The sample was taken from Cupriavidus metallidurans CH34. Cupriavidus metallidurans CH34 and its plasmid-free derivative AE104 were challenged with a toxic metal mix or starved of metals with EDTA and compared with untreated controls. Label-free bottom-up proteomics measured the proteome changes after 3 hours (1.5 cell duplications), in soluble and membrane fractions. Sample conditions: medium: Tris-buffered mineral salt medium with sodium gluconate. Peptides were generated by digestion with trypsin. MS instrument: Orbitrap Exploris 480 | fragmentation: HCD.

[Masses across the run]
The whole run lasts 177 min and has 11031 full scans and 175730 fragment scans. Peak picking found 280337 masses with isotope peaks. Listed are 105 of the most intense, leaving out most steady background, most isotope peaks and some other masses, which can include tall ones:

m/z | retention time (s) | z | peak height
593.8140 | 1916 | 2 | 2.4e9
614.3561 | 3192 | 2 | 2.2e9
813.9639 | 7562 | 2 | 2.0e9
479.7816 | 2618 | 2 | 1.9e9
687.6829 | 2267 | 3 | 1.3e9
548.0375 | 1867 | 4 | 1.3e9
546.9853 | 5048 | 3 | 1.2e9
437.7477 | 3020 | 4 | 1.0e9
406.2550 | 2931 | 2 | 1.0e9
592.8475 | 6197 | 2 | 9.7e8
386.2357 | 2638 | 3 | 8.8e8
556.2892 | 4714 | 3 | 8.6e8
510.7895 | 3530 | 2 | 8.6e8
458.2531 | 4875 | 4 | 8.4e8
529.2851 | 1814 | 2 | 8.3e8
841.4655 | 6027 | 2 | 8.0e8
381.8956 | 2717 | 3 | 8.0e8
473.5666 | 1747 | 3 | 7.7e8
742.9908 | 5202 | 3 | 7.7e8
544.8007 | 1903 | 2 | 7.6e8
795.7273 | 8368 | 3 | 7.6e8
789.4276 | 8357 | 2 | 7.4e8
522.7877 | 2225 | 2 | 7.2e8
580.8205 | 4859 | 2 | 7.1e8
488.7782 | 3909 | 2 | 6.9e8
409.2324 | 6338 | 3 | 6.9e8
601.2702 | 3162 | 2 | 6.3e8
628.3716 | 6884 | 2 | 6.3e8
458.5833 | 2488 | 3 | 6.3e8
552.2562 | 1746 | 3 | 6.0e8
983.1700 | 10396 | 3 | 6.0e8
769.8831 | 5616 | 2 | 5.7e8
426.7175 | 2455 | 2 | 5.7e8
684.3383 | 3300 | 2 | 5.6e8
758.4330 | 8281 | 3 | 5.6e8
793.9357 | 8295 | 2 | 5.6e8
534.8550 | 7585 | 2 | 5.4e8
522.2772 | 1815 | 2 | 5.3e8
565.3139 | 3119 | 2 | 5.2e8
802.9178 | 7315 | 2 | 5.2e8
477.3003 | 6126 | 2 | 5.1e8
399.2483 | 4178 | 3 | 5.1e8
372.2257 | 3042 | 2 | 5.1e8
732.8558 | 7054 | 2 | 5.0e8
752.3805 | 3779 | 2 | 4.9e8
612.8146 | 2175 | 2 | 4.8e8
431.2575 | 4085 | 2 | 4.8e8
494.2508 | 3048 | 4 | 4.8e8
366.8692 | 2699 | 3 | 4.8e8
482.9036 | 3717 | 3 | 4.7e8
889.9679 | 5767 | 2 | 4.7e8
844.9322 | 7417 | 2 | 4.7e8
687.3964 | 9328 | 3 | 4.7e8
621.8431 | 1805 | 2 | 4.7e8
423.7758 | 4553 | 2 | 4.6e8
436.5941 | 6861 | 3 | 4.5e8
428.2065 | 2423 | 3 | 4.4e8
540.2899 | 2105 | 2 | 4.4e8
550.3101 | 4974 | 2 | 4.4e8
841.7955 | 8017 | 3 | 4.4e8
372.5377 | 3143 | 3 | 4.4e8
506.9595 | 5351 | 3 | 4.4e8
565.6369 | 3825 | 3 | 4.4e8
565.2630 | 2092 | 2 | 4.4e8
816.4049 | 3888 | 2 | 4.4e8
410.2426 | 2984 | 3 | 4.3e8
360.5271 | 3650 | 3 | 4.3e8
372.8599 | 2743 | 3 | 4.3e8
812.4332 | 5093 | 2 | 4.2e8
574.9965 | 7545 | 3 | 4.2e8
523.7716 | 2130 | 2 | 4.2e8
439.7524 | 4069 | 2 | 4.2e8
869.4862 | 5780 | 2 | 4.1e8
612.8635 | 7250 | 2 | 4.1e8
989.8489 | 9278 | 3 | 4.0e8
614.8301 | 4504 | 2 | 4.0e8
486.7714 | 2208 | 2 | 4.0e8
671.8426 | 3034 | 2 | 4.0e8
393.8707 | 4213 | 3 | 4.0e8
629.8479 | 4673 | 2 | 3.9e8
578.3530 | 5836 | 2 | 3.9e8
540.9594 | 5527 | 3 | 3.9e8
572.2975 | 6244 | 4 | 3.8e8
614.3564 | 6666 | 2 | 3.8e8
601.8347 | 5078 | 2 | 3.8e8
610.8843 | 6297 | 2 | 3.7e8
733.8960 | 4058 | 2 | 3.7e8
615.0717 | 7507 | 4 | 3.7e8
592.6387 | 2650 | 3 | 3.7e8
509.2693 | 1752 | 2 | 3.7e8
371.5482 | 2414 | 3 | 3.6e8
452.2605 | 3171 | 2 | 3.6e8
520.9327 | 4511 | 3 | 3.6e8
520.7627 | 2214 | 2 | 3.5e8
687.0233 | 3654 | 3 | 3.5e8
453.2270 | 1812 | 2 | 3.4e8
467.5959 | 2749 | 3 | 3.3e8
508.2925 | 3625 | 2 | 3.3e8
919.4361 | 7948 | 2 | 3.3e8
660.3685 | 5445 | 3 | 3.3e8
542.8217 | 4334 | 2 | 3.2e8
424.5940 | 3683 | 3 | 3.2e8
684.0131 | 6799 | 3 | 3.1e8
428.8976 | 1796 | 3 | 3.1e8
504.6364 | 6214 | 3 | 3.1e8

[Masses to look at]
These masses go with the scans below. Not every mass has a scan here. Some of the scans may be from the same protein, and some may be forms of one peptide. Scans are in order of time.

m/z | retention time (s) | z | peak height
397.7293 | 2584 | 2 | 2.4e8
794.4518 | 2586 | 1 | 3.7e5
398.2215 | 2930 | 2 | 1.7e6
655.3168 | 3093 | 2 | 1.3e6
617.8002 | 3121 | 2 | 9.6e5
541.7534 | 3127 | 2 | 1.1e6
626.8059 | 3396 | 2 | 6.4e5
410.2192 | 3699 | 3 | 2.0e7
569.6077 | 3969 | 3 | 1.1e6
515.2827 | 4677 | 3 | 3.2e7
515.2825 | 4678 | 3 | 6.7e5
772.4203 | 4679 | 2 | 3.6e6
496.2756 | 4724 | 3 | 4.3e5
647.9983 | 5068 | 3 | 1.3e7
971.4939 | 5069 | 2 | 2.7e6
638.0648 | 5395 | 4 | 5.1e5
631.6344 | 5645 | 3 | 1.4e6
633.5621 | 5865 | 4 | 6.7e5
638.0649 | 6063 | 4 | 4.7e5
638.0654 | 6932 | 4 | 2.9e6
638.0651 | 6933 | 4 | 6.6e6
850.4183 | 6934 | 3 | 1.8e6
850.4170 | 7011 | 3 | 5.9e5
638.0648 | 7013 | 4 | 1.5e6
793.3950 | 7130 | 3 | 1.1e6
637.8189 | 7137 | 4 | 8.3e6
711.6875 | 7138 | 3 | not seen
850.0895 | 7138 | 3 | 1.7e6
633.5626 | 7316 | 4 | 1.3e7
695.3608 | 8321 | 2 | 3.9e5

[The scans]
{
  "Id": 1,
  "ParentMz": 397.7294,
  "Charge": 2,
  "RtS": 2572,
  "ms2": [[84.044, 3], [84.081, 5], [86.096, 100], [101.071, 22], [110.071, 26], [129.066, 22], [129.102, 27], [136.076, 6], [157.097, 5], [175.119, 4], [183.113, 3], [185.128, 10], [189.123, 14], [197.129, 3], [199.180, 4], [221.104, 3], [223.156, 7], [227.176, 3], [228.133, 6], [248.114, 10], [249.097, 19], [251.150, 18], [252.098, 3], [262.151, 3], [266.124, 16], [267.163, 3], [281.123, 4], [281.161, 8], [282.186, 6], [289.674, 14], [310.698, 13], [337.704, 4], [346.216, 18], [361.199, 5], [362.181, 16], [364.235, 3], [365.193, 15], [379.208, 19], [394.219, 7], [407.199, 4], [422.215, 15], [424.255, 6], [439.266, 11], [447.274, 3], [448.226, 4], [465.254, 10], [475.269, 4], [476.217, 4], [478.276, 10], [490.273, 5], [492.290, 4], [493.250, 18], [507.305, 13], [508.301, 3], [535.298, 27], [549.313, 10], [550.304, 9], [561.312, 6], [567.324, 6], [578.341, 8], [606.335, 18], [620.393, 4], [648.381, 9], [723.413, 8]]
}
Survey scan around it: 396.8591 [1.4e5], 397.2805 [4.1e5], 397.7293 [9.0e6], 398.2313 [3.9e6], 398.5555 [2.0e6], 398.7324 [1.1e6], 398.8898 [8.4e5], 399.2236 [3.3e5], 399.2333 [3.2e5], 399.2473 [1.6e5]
Fragment assignments:
189.123 y2
439.266 y4
567.324 y5
723.413 y7
129.066 b2
228.133 b3
493.250 b5
606.335 b6
101.071 a2
465.254 a5
578.341 a6
364.235 int. HLL
365.193 int. VQH
379.208 int. QHL
422.215 int. GVQH
478.276 int. VQHL
492.290 int. QHLL
84.044 imm Q-NH3
86.096 imm L/I
110.071 imm H
Suggested sequence: AGVQHLLG, 99%

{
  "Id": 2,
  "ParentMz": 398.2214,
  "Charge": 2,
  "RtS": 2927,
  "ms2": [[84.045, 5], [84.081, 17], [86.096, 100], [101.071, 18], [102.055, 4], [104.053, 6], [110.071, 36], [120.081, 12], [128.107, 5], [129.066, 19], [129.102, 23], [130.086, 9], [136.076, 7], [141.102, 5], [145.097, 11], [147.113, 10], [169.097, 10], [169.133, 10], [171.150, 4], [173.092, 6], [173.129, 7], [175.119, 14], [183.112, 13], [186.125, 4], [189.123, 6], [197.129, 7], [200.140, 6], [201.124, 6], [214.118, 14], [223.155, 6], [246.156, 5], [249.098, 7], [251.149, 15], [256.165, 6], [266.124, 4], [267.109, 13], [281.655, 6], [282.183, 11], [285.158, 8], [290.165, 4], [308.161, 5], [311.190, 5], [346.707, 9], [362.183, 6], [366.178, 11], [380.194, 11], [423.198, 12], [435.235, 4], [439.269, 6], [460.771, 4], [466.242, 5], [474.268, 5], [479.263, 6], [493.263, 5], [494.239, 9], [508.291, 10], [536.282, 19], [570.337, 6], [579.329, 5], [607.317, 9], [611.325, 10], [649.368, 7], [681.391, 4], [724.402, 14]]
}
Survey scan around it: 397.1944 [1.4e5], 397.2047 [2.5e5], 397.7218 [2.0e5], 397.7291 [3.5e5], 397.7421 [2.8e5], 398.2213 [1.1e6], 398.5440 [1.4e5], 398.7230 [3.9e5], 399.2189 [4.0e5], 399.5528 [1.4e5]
Compared with scan 1, this peptide measures about 0.98 Da heavier. Recurring here: scan 1's b2, y2 and y4. Shifted by that mass: that scan's b5 to 494.239, b6 to 607.317, y7 to 724.402.
Fragment assignments:
189.123 y2
439.269 y4
724.402 y7
129.066 b2
494.239 b5
607.317 b6
101.071 a2
200.140 a3
466.242 a5
579.329 a6
366.178 int. VQ[Deamidated]H
380.194 int. Q[Deamidated]HL
423.198 int. GVQ[Deamidated]H
479.263 int. VQ[Deamidated]HL
86.096 imm L/I
110.071 imm H
Suggested sequence: AGVQ[Deamidated]HLLG, 60%

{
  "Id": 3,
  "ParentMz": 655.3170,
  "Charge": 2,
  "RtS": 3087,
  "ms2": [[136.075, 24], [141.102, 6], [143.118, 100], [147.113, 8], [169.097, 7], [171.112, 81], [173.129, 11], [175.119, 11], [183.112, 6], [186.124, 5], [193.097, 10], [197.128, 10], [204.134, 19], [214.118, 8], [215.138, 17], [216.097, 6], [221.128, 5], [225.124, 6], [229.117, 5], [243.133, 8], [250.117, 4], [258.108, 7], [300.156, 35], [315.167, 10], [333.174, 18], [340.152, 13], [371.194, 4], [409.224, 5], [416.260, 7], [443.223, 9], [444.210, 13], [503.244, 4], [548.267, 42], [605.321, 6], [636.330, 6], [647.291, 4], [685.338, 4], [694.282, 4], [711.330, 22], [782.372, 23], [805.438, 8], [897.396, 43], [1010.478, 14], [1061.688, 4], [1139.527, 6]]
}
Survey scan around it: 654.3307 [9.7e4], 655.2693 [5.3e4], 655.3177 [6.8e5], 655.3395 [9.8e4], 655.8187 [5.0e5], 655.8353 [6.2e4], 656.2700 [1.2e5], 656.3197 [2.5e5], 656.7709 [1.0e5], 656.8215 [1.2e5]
Fragment assignments:
204.134 y1
333.174 y2
548.267 y4
711.330 y5
782.372 y6
897.396 y7
1010.478 y8
1139.527 y9
171.112 b2
300.156 b3
186.124 y1-H2O
315.167 y2-H2O
443.223 y3-H2O
444.210 y3-NH3
143.118 a2
215.138 int. LE-CO
216.097 int. SQ
225.124 int. LE-H2O
229.117 int. ID
243.133 int. LE
258.108 int. QE
136.075 imm Y
Suggested sequence: GLEIDAYSQEK[Carbamidomethyl], 75%

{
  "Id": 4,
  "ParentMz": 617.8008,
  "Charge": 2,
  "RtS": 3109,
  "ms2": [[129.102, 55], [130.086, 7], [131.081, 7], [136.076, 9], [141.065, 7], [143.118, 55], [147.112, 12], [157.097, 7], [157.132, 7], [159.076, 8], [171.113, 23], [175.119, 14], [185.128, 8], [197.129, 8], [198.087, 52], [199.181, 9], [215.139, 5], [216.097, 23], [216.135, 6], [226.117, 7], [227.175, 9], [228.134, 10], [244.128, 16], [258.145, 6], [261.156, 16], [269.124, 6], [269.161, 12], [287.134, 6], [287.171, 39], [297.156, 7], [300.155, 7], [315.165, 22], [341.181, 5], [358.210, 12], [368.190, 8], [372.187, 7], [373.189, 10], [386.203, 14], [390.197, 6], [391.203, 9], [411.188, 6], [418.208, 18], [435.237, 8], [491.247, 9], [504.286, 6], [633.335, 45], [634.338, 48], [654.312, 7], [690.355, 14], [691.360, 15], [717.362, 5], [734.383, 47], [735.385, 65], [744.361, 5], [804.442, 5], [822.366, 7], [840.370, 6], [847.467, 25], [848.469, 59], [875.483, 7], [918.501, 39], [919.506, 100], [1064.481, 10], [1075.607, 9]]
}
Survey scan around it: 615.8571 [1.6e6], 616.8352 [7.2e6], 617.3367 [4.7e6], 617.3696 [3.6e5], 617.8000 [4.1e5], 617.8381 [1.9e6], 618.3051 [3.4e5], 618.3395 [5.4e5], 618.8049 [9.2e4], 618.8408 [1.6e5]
Fragment assignments:
147.112 y1
491.247 y4
654.312 y5
822.366 y7
1064.481 y9
171.113 b2
300.155 b3
744.361 b7
129.102 y1-H2O
130.086 y1-NH3
258.145 y2-H2O
386.203 y3-H2O
143.118 a2
136.076 imm Y
Suggested sequence: GLEID[Dehydrated]AYSQEK, 60%; alternatively GLE[Dehydrated]IDAYSQEK, 10%

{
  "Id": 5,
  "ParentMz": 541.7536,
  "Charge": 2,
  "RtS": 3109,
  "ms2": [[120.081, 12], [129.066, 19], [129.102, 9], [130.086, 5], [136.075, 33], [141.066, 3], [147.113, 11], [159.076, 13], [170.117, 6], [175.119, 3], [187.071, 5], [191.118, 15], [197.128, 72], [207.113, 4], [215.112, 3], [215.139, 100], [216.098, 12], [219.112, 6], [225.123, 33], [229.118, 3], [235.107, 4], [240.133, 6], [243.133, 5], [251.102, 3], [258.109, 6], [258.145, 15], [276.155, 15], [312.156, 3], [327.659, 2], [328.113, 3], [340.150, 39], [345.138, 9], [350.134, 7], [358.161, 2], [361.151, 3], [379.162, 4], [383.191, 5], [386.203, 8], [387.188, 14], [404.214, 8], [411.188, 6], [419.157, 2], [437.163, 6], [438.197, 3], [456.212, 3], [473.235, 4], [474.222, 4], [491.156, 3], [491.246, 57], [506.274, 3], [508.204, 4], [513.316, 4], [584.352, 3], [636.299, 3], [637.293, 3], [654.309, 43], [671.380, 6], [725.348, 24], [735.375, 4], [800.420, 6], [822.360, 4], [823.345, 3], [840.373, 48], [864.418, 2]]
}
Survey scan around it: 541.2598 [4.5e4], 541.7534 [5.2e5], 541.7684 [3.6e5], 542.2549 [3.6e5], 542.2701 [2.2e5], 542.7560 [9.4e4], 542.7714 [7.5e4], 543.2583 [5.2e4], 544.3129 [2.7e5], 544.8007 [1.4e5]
Fragment assignments:
147.113 y1
276.155 y2
404.214 y3
491.246 y4
654.309 y5
327.659 y5++
725.348 y6
840.373 y7
243.133 b2
358.161 b3
129.102 y1-H2O
130.086 y1-NH3
258.145 y2-H2O
386.203 y3-H2O
387.188 y3-NH3
473.235 y4-H2O
474.222 y4-NH3
636.299 y5-H2O
822.360 y7-H2O
823.345 y7-NH3
225.123 b2-H2O
340.150 b3-H2O
411.188 b4-H2O
215.139 a2
159.076 int. DA-CO
187.071 int. DA
207.113 int. AY-CO
216.098 int. SQ
229.118 int. ID
235.107 int. AY
251.102 int. YS
258.109 int. QE
345.138 int. SQE
350.134 int. DAY
361.151 int. YSQ-H2O
379.162 int. YSQ
508.204 int. YSQE
136.075 imm Y
Suggested sequence: EIDAYSQEK, 99%

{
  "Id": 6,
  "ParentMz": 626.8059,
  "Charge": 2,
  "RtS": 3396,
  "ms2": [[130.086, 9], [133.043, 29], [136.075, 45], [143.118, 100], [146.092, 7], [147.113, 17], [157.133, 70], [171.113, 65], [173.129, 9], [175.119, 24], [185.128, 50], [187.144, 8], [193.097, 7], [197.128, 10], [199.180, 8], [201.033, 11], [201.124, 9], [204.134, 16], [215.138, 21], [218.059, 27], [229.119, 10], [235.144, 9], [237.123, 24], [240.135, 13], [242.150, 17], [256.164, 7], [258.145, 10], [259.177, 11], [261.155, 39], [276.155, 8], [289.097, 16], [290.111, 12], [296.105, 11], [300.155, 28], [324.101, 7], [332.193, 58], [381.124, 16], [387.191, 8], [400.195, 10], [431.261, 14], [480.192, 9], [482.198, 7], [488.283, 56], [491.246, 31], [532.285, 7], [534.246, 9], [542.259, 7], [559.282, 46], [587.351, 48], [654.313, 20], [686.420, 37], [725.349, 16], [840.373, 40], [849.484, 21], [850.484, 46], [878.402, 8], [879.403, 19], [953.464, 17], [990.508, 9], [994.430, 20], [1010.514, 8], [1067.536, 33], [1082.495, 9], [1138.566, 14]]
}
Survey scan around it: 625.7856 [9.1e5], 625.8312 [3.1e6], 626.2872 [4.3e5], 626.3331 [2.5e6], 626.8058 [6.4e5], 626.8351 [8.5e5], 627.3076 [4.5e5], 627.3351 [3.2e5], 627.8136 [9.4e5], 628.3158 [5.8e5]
Relative to scan 5, this peptide measures about 170.10 Da heavier. Shared peaks include that scan's y1, y2, y4, y5, y6 and y7.
Fragment assignments:
147.113 y1
276.155 y2
491.246 y4
654.313 y5
725.349 y6
840.373 y7
953.464 y8
1082.495 y9
171.113 b2
300.155 b3
130.086 y1-NH3
258.145 y2-H2O
387.191 y3-NH3
143.118 a2
136.075 imm Y
Suggested sequence: GLEIDAYSQEK, 99%
Probably mixed in: LAGC[Carbamidomethyl]YVVGVAGGK (2+), giving b2 185.128, y2 204.134, b3 242.150, y3 261.155, y4 332.193, y5 431.261, y6 488.283, y7 587.351, y8 686.420, y9 849.484, b10 990.508

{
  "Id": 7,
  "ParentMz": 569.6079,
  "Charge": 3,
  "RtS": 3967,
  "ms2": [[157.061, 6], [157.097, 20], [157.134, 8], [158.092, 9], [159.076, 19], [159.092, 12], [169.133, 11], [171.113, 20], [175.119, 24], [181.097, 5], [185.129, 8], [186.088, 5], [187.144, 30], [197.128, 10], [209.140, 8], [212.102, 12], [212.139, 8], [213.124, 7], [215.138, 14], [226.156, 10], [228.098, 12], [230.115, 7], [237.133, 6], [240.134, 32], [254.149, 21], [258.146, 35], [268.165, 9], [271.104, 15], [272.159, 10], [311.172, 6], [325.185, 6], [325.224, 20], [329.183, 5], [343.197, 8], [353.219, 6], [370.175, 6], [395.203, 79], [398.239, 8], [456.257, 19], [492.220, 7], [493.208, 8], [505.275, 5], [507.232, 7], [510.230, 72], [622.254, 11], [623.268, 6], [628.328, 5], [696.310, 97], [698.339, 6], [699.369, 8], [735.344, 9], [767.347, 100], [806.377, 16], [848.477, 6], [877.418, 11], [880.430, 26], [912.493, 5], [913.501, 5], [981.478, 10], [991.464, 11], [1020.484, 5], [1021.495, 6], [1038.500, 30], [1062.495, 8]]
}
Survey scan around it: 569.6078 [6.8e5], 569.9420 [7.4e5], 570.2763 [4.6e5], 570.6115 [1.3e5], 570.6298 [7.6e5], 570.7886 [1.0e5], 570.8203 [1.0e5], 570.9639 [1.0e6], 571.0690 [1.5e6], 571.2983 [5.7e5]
Fragment assignments:
271.104 y2
370.175 y3
507.232 y4
622.254 y5
735.344 y6
806.377 y7
877.418 y8
991.464 y9
1062.495 y10
171.113 b2
258.146 b3
240.134 b3-H2O
698.339 b9-H2O
Suggested sequence: GLSSAASAANAAIDHVHD, 98%

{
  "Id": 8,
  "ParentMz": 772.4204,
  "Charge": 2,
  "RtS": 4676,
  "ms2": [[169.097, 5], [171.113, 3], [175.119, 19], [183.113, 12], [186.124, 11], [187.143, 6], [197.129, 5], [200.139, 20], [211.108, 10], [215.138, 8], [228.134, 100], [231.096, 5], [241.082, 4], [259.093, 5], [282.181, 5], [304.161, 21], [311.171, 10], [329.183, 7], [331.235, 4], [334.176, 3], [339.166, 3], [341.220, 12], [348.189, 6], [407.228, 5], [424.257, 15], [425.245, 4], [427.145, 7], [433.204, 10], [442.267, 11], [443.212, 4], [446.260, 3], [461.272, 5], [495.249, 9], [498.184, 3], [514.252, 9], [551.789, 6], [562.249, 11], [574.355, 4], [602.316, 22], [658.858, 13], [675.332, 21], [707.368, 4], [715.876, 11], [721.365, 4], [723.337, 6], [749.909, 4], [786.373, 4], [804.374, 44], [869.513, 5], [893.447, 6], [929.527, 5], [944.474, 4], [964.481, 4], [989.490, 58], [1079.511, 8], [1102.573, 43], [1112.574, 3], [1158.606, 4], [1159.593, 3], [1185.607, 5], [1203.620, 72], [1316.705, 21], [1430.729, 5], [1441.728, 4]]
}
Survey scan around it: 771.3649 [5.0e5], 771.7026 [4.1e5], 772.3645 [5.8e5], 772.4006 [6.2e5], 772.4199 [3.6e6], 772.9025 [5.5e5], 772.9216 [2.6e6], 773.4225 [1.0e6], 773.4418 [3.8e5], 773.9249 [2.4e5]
Fragment assignments:
175.119 y1
304.161 y2
433.204 y3
562.249 y4
675.332 y5
804.374 y6
989.490 y7
495.249 y7++
1102.573 y8
551.789 y8++
1203.620 y9
602.316 y9++
1316.705 y10
658.858 y10++
715.876 y11++
228.134 b2
341.220 b3
442.267 b4
869.513 b7
1185.607 y9-H2O
707.368 y11-NH3++
211.108 b2-NH3
424.257 b4-H2O
200.139 a2
187.143 int. IT-CO
197.129 int. IT-H2O
215.138 int. IT
231.096 int. EE-CO
241.082 int. EE-H2O
259.093 int. EE
311.171 int. NIT-H2O
329.183 int. NIT
Suggested sequence: INITLK[Carbamidomethyl]ELEEER, 90%

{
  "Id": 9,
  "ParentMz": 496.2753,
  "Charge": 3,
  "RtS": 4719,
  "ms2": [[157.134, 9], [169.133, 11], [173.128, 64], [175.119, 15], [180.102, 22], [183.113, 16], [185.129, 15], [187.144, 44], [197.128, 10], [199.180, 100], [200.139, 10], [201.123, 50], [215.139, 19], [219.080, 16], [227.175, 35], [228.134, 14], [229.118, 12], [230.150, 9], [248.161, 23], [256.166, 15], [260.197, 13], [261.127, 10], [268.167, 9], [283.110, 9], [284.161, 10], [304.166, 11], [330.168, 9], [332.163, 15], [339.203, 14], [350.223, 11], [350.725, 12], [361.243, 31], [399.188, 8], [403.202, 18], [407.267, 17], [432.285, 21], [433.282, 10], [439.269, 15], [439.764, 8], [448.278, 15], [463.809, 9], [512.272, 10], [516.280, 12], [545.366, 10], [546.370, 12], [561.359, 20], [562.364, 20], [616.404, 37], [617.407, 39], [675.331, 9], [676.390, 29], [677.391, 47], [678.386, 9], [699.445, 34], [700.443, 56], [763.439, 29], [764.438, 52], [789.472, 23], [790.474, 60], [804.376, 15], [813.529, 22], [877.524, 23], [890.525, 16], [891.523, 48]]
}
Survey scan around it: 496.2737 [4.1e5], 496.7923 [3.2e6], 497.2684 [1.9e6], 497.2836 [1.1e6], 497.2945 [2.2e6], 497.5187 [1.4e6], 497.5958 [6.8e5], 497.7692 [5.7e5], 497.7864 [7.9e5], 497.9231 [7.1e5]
Relative to scan 8, the neutral mass is about 57.02 Da lighter. Shared peaks include that scan's b2, y1, y5 and y6.
Fragment assignments:
175.119 y1
675.331 y5
804.376 y6
228.134 b2
200.139 a2
Suggested sequence: INITLKELEEER, 90%
Probably mixed in: VTIDLSTLK (2+), giving b2 201.123, y2 260.197, y3 361.243, y4 448.278, y5 561.359, y6 676.390, y7 789.472, y8 890.525

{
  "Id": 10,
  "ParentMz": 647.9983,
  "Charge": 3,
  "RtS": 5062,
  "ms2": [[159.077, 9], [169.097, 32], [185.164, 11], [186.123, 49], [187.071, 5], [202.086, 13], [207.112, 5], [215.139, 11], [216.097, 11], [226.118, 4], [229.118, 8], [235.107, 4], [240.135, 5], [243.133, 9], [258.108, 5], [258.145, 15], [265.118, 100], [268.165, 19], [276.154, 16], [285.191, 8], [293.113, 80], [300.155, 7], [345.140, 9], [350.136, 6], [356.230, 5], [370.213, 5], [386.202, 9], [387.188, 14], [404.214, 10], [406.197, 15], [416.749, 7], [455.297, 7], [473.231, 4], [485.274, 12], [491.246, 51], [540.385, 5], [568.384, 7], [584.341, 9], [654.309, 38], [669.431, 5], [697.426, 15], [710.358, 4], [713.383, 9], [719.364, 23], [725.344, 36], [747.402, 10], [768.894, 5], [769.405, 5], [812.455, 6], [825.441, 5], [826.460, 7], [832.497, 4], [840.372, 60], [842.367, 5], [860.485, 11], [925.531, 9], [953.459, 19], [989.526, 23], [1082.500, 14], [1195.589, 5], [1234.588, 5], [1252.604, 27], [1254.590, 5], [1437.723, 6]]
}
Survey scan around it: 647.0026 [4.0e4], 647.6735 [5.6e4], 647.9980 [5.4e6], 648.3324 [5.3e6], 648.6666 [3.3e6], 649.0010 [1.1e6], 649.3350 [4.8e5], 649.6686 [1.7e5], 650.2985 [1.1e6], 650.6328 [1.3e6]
Compared with scan 6, this peptide measures about 689.38 Da heavier. Recurring here: that scan's y2, y4, y5, y6, y7, y8 and y9. Shifted by that mass: scan 6's b2 to 860.485 (b7 here), b3 to 989.526 (b8 here).
Fragment assignments:
276.154 y2
404.214 y3
491.246 y4
654.309 y5
725.344 y6
840.372 y7
953.459 y8
1082.500 y9
1195.589 y10
1252.604 y11
1437.723 y12
719.364 y12++
768.894 y13++
825.441 y14++
293.113 b2
406.197 b3
747.402 b6
860.485 b7
989.526 b8
258.145 y2-H2O
386.202 y3-H2O
387.188 y3-NH3
473.231 y4-H2O
1234.588 y11-H2O
710.358 y12-H2O++
265.118 a2
832.497 a7
159.077 int. DA-CO
187.071 int. DA
207.112 int. AY-CO
215.139 int. EI-CO
216.097 int. SQ
229.118 int. ID
235.107 int. AY
243.133 int. EI
258.108 int. QE
285.191 int. VK[Carbamidomethyl]
300.155 int. GLE
345.140 int. SQE
350.136 int. DAY
356.230 int. K[Carbamidomethyl]GL
455.297 int. IVK[Carbamidomethyl]G
485.274 int. K[Carbamidomethyl]GLE
Suggested sequence: YEIVK[Carbamidomethyl]GLEIDAYSQEK, 90%

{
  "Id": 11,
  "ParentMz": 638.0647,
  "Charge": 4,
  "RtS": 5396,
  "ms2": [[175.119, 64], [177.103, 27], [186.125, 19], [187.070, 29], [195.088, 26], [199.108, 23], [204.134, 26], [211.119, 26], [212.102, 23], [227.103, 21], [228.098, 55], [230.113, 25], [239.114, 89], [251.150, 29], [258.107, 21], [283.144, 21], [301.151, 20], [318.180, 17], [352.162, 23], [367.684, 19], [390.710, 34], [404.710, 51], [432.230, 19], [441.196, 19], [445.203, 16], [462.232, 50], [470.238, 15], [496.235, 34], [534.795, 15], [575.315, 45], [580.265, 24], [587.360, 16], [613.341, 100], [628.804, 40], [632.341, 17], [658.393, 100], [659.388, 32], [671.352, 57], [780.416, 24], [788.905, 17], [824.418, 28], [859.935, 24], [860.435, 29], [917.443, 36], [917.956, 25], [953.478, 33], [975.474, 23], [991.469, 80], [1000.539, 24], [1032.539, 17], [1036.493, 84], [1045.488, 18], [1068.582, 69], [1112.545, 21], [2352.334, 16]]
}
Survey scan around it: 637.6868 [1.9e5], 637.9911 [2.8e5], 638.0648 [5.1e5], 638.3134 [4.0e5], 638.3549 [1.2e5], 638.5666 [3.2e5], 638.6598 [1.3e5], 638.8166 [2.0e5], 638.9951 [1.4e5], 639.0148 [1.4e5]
Fragment assignments:
204.134 y2
318.180 y3
462.232 y5
575.315 y6
975.474 y9
1112.545 y10
788.905 y14++
824.418 y15++
859.935 y16++
917.443 y17++
186.125 y2-H2O
301.151 y3-NH3
445.203 y5-NH3
860.435 y16++ isotope
Suggested sequence: GLSSAASAAN[Deamidated]AAIDHVHDWVLGSNGK, 90%

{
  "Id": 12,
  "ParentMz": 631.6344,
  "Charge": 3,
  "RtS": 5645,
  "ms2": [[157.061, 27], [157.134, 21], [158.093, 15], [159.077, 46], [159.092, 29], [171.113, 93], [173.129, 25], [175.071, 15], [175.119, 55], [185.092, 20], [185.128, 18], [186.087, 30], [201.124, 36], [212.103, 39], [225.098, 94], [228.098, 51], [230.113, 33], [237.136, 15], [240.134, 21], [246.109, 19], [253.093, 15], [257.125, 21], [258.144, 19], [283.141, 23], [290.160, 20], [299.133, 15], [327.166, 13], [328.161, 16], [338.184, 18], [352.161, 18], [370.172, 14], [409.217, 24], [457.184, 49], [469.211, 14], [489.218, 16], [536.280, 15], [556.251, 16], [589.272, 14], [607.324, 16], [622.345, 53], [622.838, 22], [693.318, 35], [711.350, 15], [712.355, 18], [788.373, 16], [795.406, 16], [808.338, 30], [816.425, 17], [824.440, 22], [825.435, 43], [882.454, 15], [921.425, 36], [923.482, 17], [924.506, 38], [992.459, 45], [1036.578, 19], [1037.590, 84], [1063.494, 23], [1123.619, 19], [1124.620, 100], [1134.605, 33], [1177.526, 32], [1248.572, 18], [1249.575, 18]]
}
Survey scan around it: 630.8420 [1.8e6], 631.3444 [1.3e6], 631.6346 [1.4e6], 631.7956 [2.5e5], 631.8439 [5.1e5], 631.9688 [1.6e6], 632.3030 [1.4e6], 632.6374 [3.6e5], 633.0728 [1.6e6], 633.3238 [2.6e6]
Compared with scan 7, the neutral mass is about 186.08 Da heavier. The peaks in common include scan 7's b2 and b3. Moved by the same mass: that scan's y2 to 457.184 (y3 here), y3 to 556.251 (y4 here), y5 to 808.338 (y6 here), y6 to 921.425 (y7 here), y7 to 992.459 (y8 here).
Fragment assignments:
457.184 y3
556.251 y4
808.338 y6
921.425 y7
992.459 y8
1063.494 y9
1177.526 y10
589.272 y10++
1248.572 y11
171.113 b2
258.144 b3
240.134 b3-H2O
327.166 b4-H2O
212.103 int. SAA-H2O
228.098 int. SSA-H2O
230.113 int. SAA
246.109 int. SSA
257.125 int. AAN
328.161 int. AANA
352.161 int. DHV
489.218 int. DHVH
159.092 imm W
1249.575 y11 isotope
Suggested sequence: GLSSAASAANAAIDHVHDW, 99%

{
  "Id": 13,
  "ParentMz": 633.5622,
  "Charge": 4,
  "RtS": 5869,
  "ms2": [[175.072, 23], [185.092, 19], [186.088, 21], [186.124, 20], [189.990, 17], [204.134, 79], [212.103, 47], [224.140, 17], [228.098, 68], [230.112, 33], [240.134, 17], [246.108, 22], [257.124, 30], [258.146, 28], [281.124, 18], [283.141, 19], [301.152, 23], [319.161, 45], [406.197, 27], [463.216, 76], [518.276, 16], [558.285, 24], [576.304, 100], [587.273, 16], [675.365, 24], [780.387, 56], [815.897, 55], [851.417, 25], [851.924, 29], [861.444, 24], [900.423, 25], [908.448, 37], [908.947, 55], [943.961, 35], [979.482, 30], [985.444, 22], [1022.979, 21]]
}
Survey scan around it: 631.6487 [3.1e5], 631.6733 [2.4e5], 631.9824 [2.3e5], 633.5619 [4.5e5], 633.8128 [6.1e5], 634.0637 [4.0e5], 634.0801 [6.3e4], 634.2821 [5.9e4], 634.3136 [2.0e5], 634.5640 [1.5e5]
Fragment assignments:
204.134 y2
301.152 y3
558.285 y6
780.387 y14++
815.897 y15++
851.417 y16++
908.448 y17++
943.961 y18++
979.482 y19++
1022.979 y20++
258.146 b3
186.124 y2-H2O
283.141 y3-H2O
240.134 b3-H2O
212.103 int. SAA-H2O
228.098 int. SSA-H2O
230.112 int. SAA
246.108 int. SSA
257.124 int. AAN
851.924 y16++ isotope
908.947 y17++ isotope
Suggested sequence: GLSSAASAANAAIDHVHDWVLGSN[Ammonia-loss]GK, 35%

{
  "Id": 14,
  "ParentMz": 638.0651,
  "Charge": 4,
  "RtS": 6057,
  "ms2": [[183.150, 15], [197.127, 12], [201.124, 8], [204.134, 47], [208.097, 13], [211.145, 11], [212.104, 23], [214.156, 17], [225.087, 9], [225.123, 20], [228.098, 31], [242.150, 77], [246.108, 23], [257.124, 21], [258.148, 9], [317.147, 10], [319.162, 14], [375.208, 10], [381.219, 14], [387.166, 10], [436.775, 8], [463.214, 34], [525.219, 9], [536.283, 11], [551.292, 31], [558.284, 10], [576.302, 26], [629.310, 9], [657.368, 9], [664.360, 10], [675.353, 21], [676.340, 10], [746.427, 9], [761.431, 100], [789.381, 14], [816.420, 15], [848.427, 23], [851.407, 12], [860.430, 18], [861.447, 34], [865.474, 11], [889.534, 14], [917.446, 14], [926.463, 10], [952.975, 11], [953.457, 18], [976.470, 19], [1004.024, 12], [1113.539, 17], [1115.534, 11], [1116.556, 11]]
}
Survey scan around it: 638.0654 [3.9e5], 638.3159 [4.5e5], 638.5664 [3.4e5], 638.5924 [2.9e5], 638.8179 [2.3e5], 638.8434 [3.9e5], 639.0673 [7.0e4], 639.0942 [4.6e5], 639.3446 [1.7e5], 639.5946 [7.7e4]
Relative to scan 12, the neutral mass is about 656.35 Da heavier. The peaks in common include that scan's b3. Moved by the same mass, divided by the ion's charge: that scan's y3 to 1113.539 (y10 here), y10++ to 917.446 (y17++ here).
Fragment assignments:
204.134 y2
319.162 y3
463.214 y5
576.302 y6
861.447 y8
976.470 y9
1113.539 y10
789.381 y14++
860.430 y16++
917.446 y17++
952.975 y18++
258.148 b3
558.284 y6-H2O
657.368 y7-H2O
851.407 y16-H2O++
228.098 int. SSA-H2O
246.108 int. SSA
257.124 int. AAN
317.147 int. SSAA
Suggested sequence: GLSSAASAANAAIDHVHDWVLGSN[Deamidated]GK, 90%

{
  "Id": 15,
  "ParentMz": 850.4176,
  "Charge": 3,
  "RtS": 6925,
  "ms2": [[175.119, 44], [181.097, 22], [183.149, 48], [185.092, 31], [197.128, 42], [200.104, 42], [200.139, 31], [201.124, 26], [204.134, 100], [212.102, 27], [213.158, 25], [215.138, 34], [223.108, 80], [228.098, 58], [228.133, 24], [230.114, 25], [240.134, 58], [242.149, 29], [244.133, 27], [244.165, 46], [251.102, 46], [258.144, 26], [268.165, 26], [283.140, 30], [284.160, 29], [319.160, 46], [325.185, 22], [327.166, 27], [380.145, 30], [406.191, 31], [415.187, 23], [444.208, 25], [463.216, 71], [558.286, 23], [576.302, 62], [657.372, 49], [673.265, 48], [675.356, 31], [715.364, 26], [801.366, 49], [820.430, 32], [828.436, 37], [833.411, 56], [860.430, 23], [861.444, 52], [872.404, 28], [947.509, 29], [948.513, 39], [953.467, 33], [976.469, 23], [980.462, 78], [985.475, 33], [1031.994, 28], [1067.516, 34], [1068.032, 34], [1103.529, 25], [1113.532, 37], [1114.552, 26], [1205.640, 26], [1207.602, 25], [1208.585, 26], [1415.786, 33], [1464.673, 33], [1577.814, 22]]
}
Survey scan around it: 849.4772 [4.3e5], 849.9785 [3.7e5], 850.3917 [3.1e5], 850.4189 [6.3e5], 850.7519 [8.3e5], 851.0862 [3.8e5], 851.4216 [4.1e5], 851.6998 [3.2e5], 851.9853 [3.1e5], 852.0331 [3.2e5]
Same neutral mass as scan 14, at another charge, but 14 min later. Shared peaks include that scan's y2, y3, y5, y6, y8, y9, y10 and y16++.
Fragment assignments:
204.134 y2
319.160 y3
406.191 y4
463.216 y5
576.302 y6
675.356 y7
861.444 y8
976.469 y9
1113.532 y10
1464.673 y13
860.430 y16++
1031.994 y20++
1067.516 y21++
258.144 b3
223.108 y5-H2O++
558.286 y6-H2O
240.134 b3-H2O
327.166 b4-H2O
212.102 int. SAA-H2O
230.114 int. SAA
Suggested sequence: GLSSAASAANAAIDHVHDWVLGSN[Deamidated]GK, 98%

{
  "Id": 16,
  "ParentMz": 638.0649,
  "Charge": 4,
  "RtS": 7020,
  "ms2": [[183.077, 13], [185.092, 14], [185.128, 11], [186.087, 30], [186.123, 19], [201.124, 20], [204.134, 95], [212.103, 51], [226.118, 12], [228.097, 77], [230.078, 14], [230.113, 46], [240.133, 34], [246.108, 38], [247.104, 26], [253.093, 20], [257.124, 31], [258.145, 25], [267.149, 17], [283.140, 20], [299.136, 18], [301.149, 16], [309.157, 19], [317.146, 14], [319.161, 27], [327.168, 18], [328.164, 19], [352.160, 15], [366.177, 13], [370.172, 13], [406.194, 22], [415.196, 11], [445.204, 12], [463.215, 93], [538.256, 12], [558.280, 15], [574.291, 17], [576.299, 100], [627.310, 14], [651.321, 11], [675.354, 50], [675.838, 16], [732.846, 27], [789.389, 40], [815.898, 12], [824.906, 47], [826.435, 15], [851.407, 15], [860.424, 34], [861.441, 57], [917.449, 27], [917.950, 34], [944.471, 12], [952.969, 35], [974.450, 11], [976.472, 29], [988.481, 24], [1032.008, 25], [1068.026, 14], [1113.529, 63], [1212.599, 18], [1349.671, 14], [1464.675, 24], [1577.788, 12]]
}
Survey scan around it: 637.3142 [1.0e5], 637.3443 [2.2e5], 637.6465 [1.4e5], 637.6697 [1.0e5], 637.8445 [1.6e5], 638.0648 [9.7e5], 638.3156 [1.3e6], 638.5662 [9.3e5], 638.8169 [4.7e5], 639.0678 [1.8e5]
Same neutral mass as scan 15, at another charge, but 2 min later. Recurring here: that scan's y5, y6, y8, y9, y10, y13, y16++ and y20++.
Fragment assignments:
204.134 y2
319.161 y3
406.194 y4
463.215 y5
576.299 y6
861.441 y8
976.472 y9
1113.529 y10
1212.599 y11
1349.671 y12
1464.675 y13
732.846 y13++
1577.788 y14
789.389 y14++
824.906 y15++
860.424 y16++
917.449 y17++
952.969 y18++
988.481 y19++
1032.008 y20++
258.145 b3
186.123 y2-H2O
301.149 y3-H2O
445.204 y5-H2O
815.898 y15-H2O++
240.133 b3-H2O
327.168 b4-H2O
627.310 b8-H2O
185.128 int. AI
186.087 int. AN
201.124 int. LS
212.103 int. SAA-H2O
228.097 int. SSA-H2O
230.113 int. SAA
246.108 int. SSA
253.093 int. DH
257.124 int. AAN
317.146 int. SSAA
328.164 int. AANA
352.160 int. DHV
366.177 int. IDH
917.950 y17++ isotope
Suggested sequence: GLSSAASAANAAIDHVHDWVLGSN[Deamidated]GK, 98%

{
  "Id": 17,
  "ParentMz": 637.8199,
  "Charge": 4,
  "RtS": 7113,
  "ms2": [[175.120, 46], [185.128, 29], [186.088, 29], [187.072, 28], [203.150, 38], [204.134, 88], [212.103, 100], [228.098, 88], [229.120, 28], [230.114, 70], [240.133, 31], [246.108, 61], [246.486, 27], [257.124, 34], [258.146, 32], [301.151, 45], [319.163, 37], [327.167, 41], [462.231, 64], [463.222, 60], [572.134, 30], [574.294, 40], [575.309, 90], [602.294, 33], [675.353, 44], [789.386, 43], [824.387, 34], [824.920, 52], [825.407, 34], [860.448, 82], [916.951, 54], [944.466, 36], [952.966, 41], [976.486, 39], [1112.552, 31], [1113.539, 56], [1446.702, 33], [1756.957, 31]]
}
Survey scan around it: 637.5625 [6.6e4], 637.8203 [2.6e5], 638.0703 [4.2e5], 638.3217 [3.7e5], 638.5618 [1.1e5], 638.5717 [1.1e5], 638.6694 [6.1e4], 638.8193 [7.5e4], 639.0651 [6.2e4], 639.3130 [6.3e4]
Relative to scan 11, the neutral mass is about 0.98 Da lighter. Recurring here: that scan's y2, y5, y6 and y10. Moved by the same mass, divided by the ion's charge: scan 11's y17++ to 916.951.
Fragment assignments:
204.134 y2
462.231 y5
575.309 y6
860.448 y8
1112.552 y10
916.951 y17++
258.146 b3
574.294 b7
301.151 y3-NH3
1446.702 y13-NH3
240.133 b3-H2O
327.167 b4-H2O
212.103 int. SAA-H2O
228.098 int. SSA-H2O
230.114 int. SAA
246.108 int. SSA
257.124 int. AAN
Suggested sequence: GLSSAASAANAAIDHVHDWVLGSNGK, 90%

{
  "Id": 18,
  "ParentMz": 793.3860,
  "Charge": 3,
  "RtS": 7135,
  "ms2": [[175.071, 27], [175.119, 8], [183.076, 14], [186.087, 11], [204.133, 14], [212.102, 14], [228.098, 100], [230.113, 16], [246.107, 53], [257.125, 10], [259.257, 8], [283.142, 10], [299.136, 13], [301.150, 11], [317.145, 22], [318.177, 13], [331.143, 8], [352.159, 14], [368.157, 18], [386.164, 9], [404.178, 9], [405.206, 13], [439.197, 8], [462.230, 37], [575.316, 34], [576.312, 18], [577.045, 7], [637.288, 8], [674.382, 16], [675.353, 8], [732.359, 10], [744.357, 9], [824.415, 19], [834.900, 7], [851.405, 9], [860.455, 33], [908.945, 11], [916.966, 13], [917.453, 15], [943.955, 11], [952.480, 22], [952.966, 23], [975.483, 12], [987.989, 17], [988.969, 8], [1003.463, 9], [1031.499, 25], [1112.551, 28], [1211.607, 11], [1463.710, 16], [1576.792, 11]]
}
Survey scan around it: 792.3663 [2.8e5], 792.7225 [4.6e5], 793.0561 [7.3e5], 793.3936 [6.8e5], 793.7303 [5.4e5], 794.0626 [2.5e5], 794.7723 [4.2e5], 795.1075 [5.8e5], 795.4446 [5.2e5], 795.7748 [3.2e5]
Compared with scan 17, this peptide measures about 170.11 Da lighter. Recurring here: that scan's y2, y5, y6, y8, y10 and y17++. Moved by the same mass: that scan's b7 to 404.178 (b5 here).
Fragment assignments:
204.133 y2
318.177 y3
405.206 y4
462.230 y5
575.316 y6
674.382 y7
860.455 y8
975.483 y9
1112.551 y10
1211.607 y11
1463.710 y13
732.359 y13++
1576.792 y14
824.415 y15++
916.966 y17++
952.480 y18++
987.989 y19++
1031.499 y20++
175.071 b2
246.107 b3
317.145 b4
404.178 b5
301.150 y3-NH3
851.405 y16-NH3++
943.955 y18-NH3++
228.098 b3-H2O
299.136 b4-H2O
386.164 b5-H2O
186.087 int. AN
212.102 int. SAA-H2O
230.113 int. SAA
257.125 int. AAN
352.159 int. DHV
Suggested sequence: SSAASAANAAIDHVHDWVLGSNGK, 99%

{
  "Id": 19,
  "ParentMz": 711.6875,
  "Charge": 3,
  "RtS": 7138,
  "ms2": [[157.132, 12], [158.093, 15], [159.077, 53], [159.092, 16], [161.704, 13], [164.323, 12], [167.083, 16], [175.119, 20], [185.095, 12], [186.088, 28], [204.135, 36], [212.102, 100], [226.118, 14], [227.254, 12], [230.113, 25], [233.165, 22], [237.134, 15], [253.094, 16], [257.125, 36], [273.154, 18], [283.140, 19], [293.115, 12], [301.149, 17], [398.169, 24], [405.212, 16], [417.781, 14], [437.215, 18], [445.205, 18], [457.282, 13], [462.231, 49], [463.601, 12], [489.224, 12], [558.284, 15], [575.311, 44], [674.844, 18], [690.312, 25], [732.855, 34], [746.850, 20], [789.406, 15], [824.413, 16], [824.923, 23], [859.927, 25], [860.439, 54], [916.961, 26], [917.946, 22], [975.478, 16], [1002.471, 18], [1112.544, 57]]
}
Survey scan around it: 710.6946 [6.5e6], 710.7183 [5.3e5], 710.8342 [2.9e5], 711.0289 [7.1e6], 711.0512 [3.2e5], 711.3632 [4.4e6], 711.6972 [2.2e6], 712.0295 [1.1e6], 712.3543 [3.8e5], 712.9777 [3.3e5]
Relative to scan 18, the neutral mass is about 245.10 Da lighter. Recurring here: scan 18's y2, y4, y5, y6, y9, y10, y15++ and y17++.
Fragment assignments:
204.135 y2
405.212 y4
462.231 y5
575.311 y6
975.478 y9
1112.544 y10
674.844 y12++
824.413 y15++
859.927 y16++
916.961 y17++
159.077 b2
230.113 b3
301.149 b4
445.205 y5-NH3
558.284 y6-NH3
212.102 b3-H2O
283.140 b4-H2O
398.169 b5-NH3
273.154 a4
158.093 int. AN-CO
186.088 int. AN
237.134 int. HV
253.094 int. DH
257.125 int. AAN
437.215 int. AIDH
159.092 imm W
Suggested sequence: ASAANAAIDHVHDWVLGSNGK, 99%

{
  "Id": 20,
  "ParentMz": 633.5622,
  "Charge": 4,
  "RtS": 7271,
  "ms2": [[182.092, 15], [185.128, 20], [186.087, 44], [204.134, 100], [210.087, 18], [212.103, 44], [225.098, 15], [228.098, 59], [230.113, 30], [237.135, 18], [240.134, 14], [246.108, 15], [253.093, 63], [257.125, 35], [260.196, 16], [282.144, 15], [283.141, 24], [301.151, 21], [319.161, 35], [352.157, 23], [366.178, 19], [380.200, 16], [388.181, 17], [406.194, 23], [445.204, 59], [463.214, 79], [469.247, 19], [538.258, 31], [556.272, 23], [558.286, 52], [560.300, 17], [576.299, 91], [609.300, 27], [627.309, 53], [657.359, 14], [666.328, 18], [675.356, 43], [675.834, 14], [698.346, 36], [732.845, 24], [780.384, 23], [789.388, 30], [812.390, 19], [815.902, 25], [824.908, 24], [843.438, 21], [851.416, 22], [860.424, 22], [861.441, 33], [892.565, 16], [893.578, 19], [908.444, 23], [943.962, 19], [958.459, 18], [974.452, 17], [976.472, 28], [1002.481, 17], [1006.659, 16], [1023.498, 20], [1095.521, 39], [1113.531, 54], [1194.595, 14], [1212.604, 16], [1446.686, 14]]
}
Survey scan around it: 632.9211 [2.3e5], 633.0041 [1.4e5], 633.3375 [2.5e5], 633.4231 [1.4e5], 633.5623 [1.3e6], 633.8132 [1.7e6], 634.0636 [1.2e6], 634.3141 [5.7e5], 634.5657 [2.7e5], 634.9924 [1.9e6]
Against scan 17, the neutral mass is about 17.03 Da lighter. Shared peaks include scan 17's y2. Moved by the same mass, divided by the ion's charge: scan 17's y5 to 445.204, y6 to 558.286, y10 to 1095.521, y17++ to 908.444.
Fragment assignments:
204.134 y2
301.151 y3
388.181 y4
445.204 y5
558.286 y6
657.359 y7
843.438 y8
958.459 y9
1095.521 y10
1194.595 y11
666.328 y12++
1446.686 y13
780.384 y14++
815.902 y15++
851.416 y16++
908.444 y17++
943.962 y18++
283.141 y3-H2O
240.134 b3-H2O
556.272 b7-H2O
627.309 b8-H2O
698.346 b9-H2O
812.390 b10-H2O
212.103 int. SAA-H2O
228.098 int. SSA-H2O
230.113 int. SAA
246.108 int. SSA
257.125 int. AAN
366.178 int. IDH
Suggested sequence: GLSSAASAANAAIDHVHDWVLGSN[Ammonia-loss]GK, 75%

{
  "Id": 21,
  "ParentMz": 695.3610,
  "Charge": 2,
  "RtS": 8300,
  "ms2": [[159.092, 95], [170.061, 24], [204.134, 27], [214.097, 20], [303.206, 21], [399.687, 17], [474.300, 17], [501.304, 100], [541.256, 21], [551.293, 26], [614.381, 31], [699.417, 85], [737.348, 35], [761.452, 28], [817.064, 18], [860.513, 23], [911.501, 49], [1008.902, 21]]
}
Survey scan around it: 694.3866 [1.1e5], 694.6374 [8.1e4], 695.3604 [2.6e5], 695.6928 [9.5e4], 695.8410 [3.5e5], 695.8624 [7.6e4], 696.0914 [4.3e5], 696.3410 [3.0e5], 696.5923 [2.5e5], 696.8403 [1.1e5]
Fragment assignments:
204.134 y2
303.206 y3
501.304 y5
614.381 y6
761.452 y7
860.513 y8
159.092 imm W
Suggested sequence: WNNDVFLPTVGK, 99%

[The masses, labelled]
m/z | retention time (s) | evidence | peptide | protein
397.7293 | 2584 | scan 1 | AGVQHLLG | mdh
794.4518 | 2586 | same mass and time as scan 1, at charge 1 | AGVQHLLG | mdh
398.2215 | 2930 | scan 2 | AGVQ[Deamidated]HLLG (uncertain) | mdh, if the peptide is right
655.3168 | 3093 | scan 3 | GLEIDAYSQEK[Carbamidomethyl] (uncertain) | mdh, if the peptide is right
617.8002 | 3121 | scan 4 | GLEID[Dehydrated]AYSQEK (uncertain) | mdh, if the peptide is right
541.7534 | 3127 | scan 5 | EIDAYSQEK | mdh
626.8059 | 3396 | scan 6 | GLEIDAYSQEK | mdh
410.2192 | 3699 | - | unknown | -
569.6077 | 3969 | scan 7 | GLSSAASAANAAIDHVHD | mdh
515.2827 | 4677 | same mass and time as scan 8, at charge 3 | INITLK[Carbamidomethyl]ELEEER | mdh
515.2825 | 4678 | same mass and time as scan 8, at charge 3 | INITLK[Carbamidomethyl]ELEEER | mdh
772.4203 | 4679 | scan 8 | INITLK[Carbamidomethyl]ELEEER | mdh
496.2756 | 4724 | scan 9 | INITLKELEEER | mdh
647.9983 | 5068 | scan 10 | YEIVK[Carbamidomethyl]GLEIDAYSQEK | mdh
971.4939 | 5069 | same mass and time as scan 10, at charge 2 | YEIVK[Carbamidomethyl]GLEIDAYSQEK | mdh
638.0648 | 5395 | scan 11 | GLSSAASAAN[Deamidated]AAIDHVHDWVLGSNGK | mdh
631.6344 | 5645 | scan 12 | GLSSAASAANAAIDHVHDW | mdh
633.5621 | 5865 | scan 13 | GLSSAASAANAAIDHVHDWVLGSN[Ammonia-loss]GK (only a guess) | mdh, if the peptide is right
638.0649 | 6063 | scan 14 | GLSSAASAANAAIDHVHDWVLGSN[Deamidated]GK | mdh
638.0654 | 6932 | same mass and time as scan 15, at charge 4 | GLSSAASAANAAIDHVHDWVLGSN[Deamidated]GK | mdh
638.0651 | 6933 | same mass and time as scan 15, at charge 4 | GLSSAASAANAAIDHVHDWVLGSN[Deamidated]GK | mdh
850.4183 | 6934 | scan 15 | GLSSAASAANAAIDHVHDWVLGSN[Deamidated]GK | mdh
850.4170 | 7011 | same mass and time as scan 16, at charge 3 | GLSSAASAANAAIDHVHDWVLGSN[Deamidated]GK | mdh
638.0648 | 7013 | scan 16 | GLSSAASAANAAIDHVHDWVLGSN[Deamidated]GK | mdh
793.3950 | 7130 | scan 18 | SSAASAANAAIDHVHDWVLGSNGK | mdh
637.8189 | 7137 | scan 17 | GLSSAASAANAAIDHVHDWVLGSNGK | mdh
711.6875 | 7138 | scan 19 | ASAANAAIDHVHDWVLGSNGK | mdh
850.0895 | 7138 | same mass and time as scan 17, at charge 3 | GLSSAASAANAAIDHVHDWVLGSNGK | mdh
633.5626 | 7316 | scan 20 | GLSSAASAANAAIDHVHDWVLGSN[Ammonia-loss]GK (uncertain) | mdh, if the peptide is right
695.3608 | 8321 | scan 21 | WNNDVFLPTVGK | mdh

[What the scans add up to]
- Scans 1, 5, 6, 7, 8, 9, 10, 11, 12, 14, 15, 16, 17, 18, 19 and 21: 11 peptides of Malate dehydrogenase (mdh, Q1LKG0). These scans cover residues 215-226, 236-261 and 292-327 of its 327 residues. Scans 2, 3, 4, 13 and 20 may belong here too.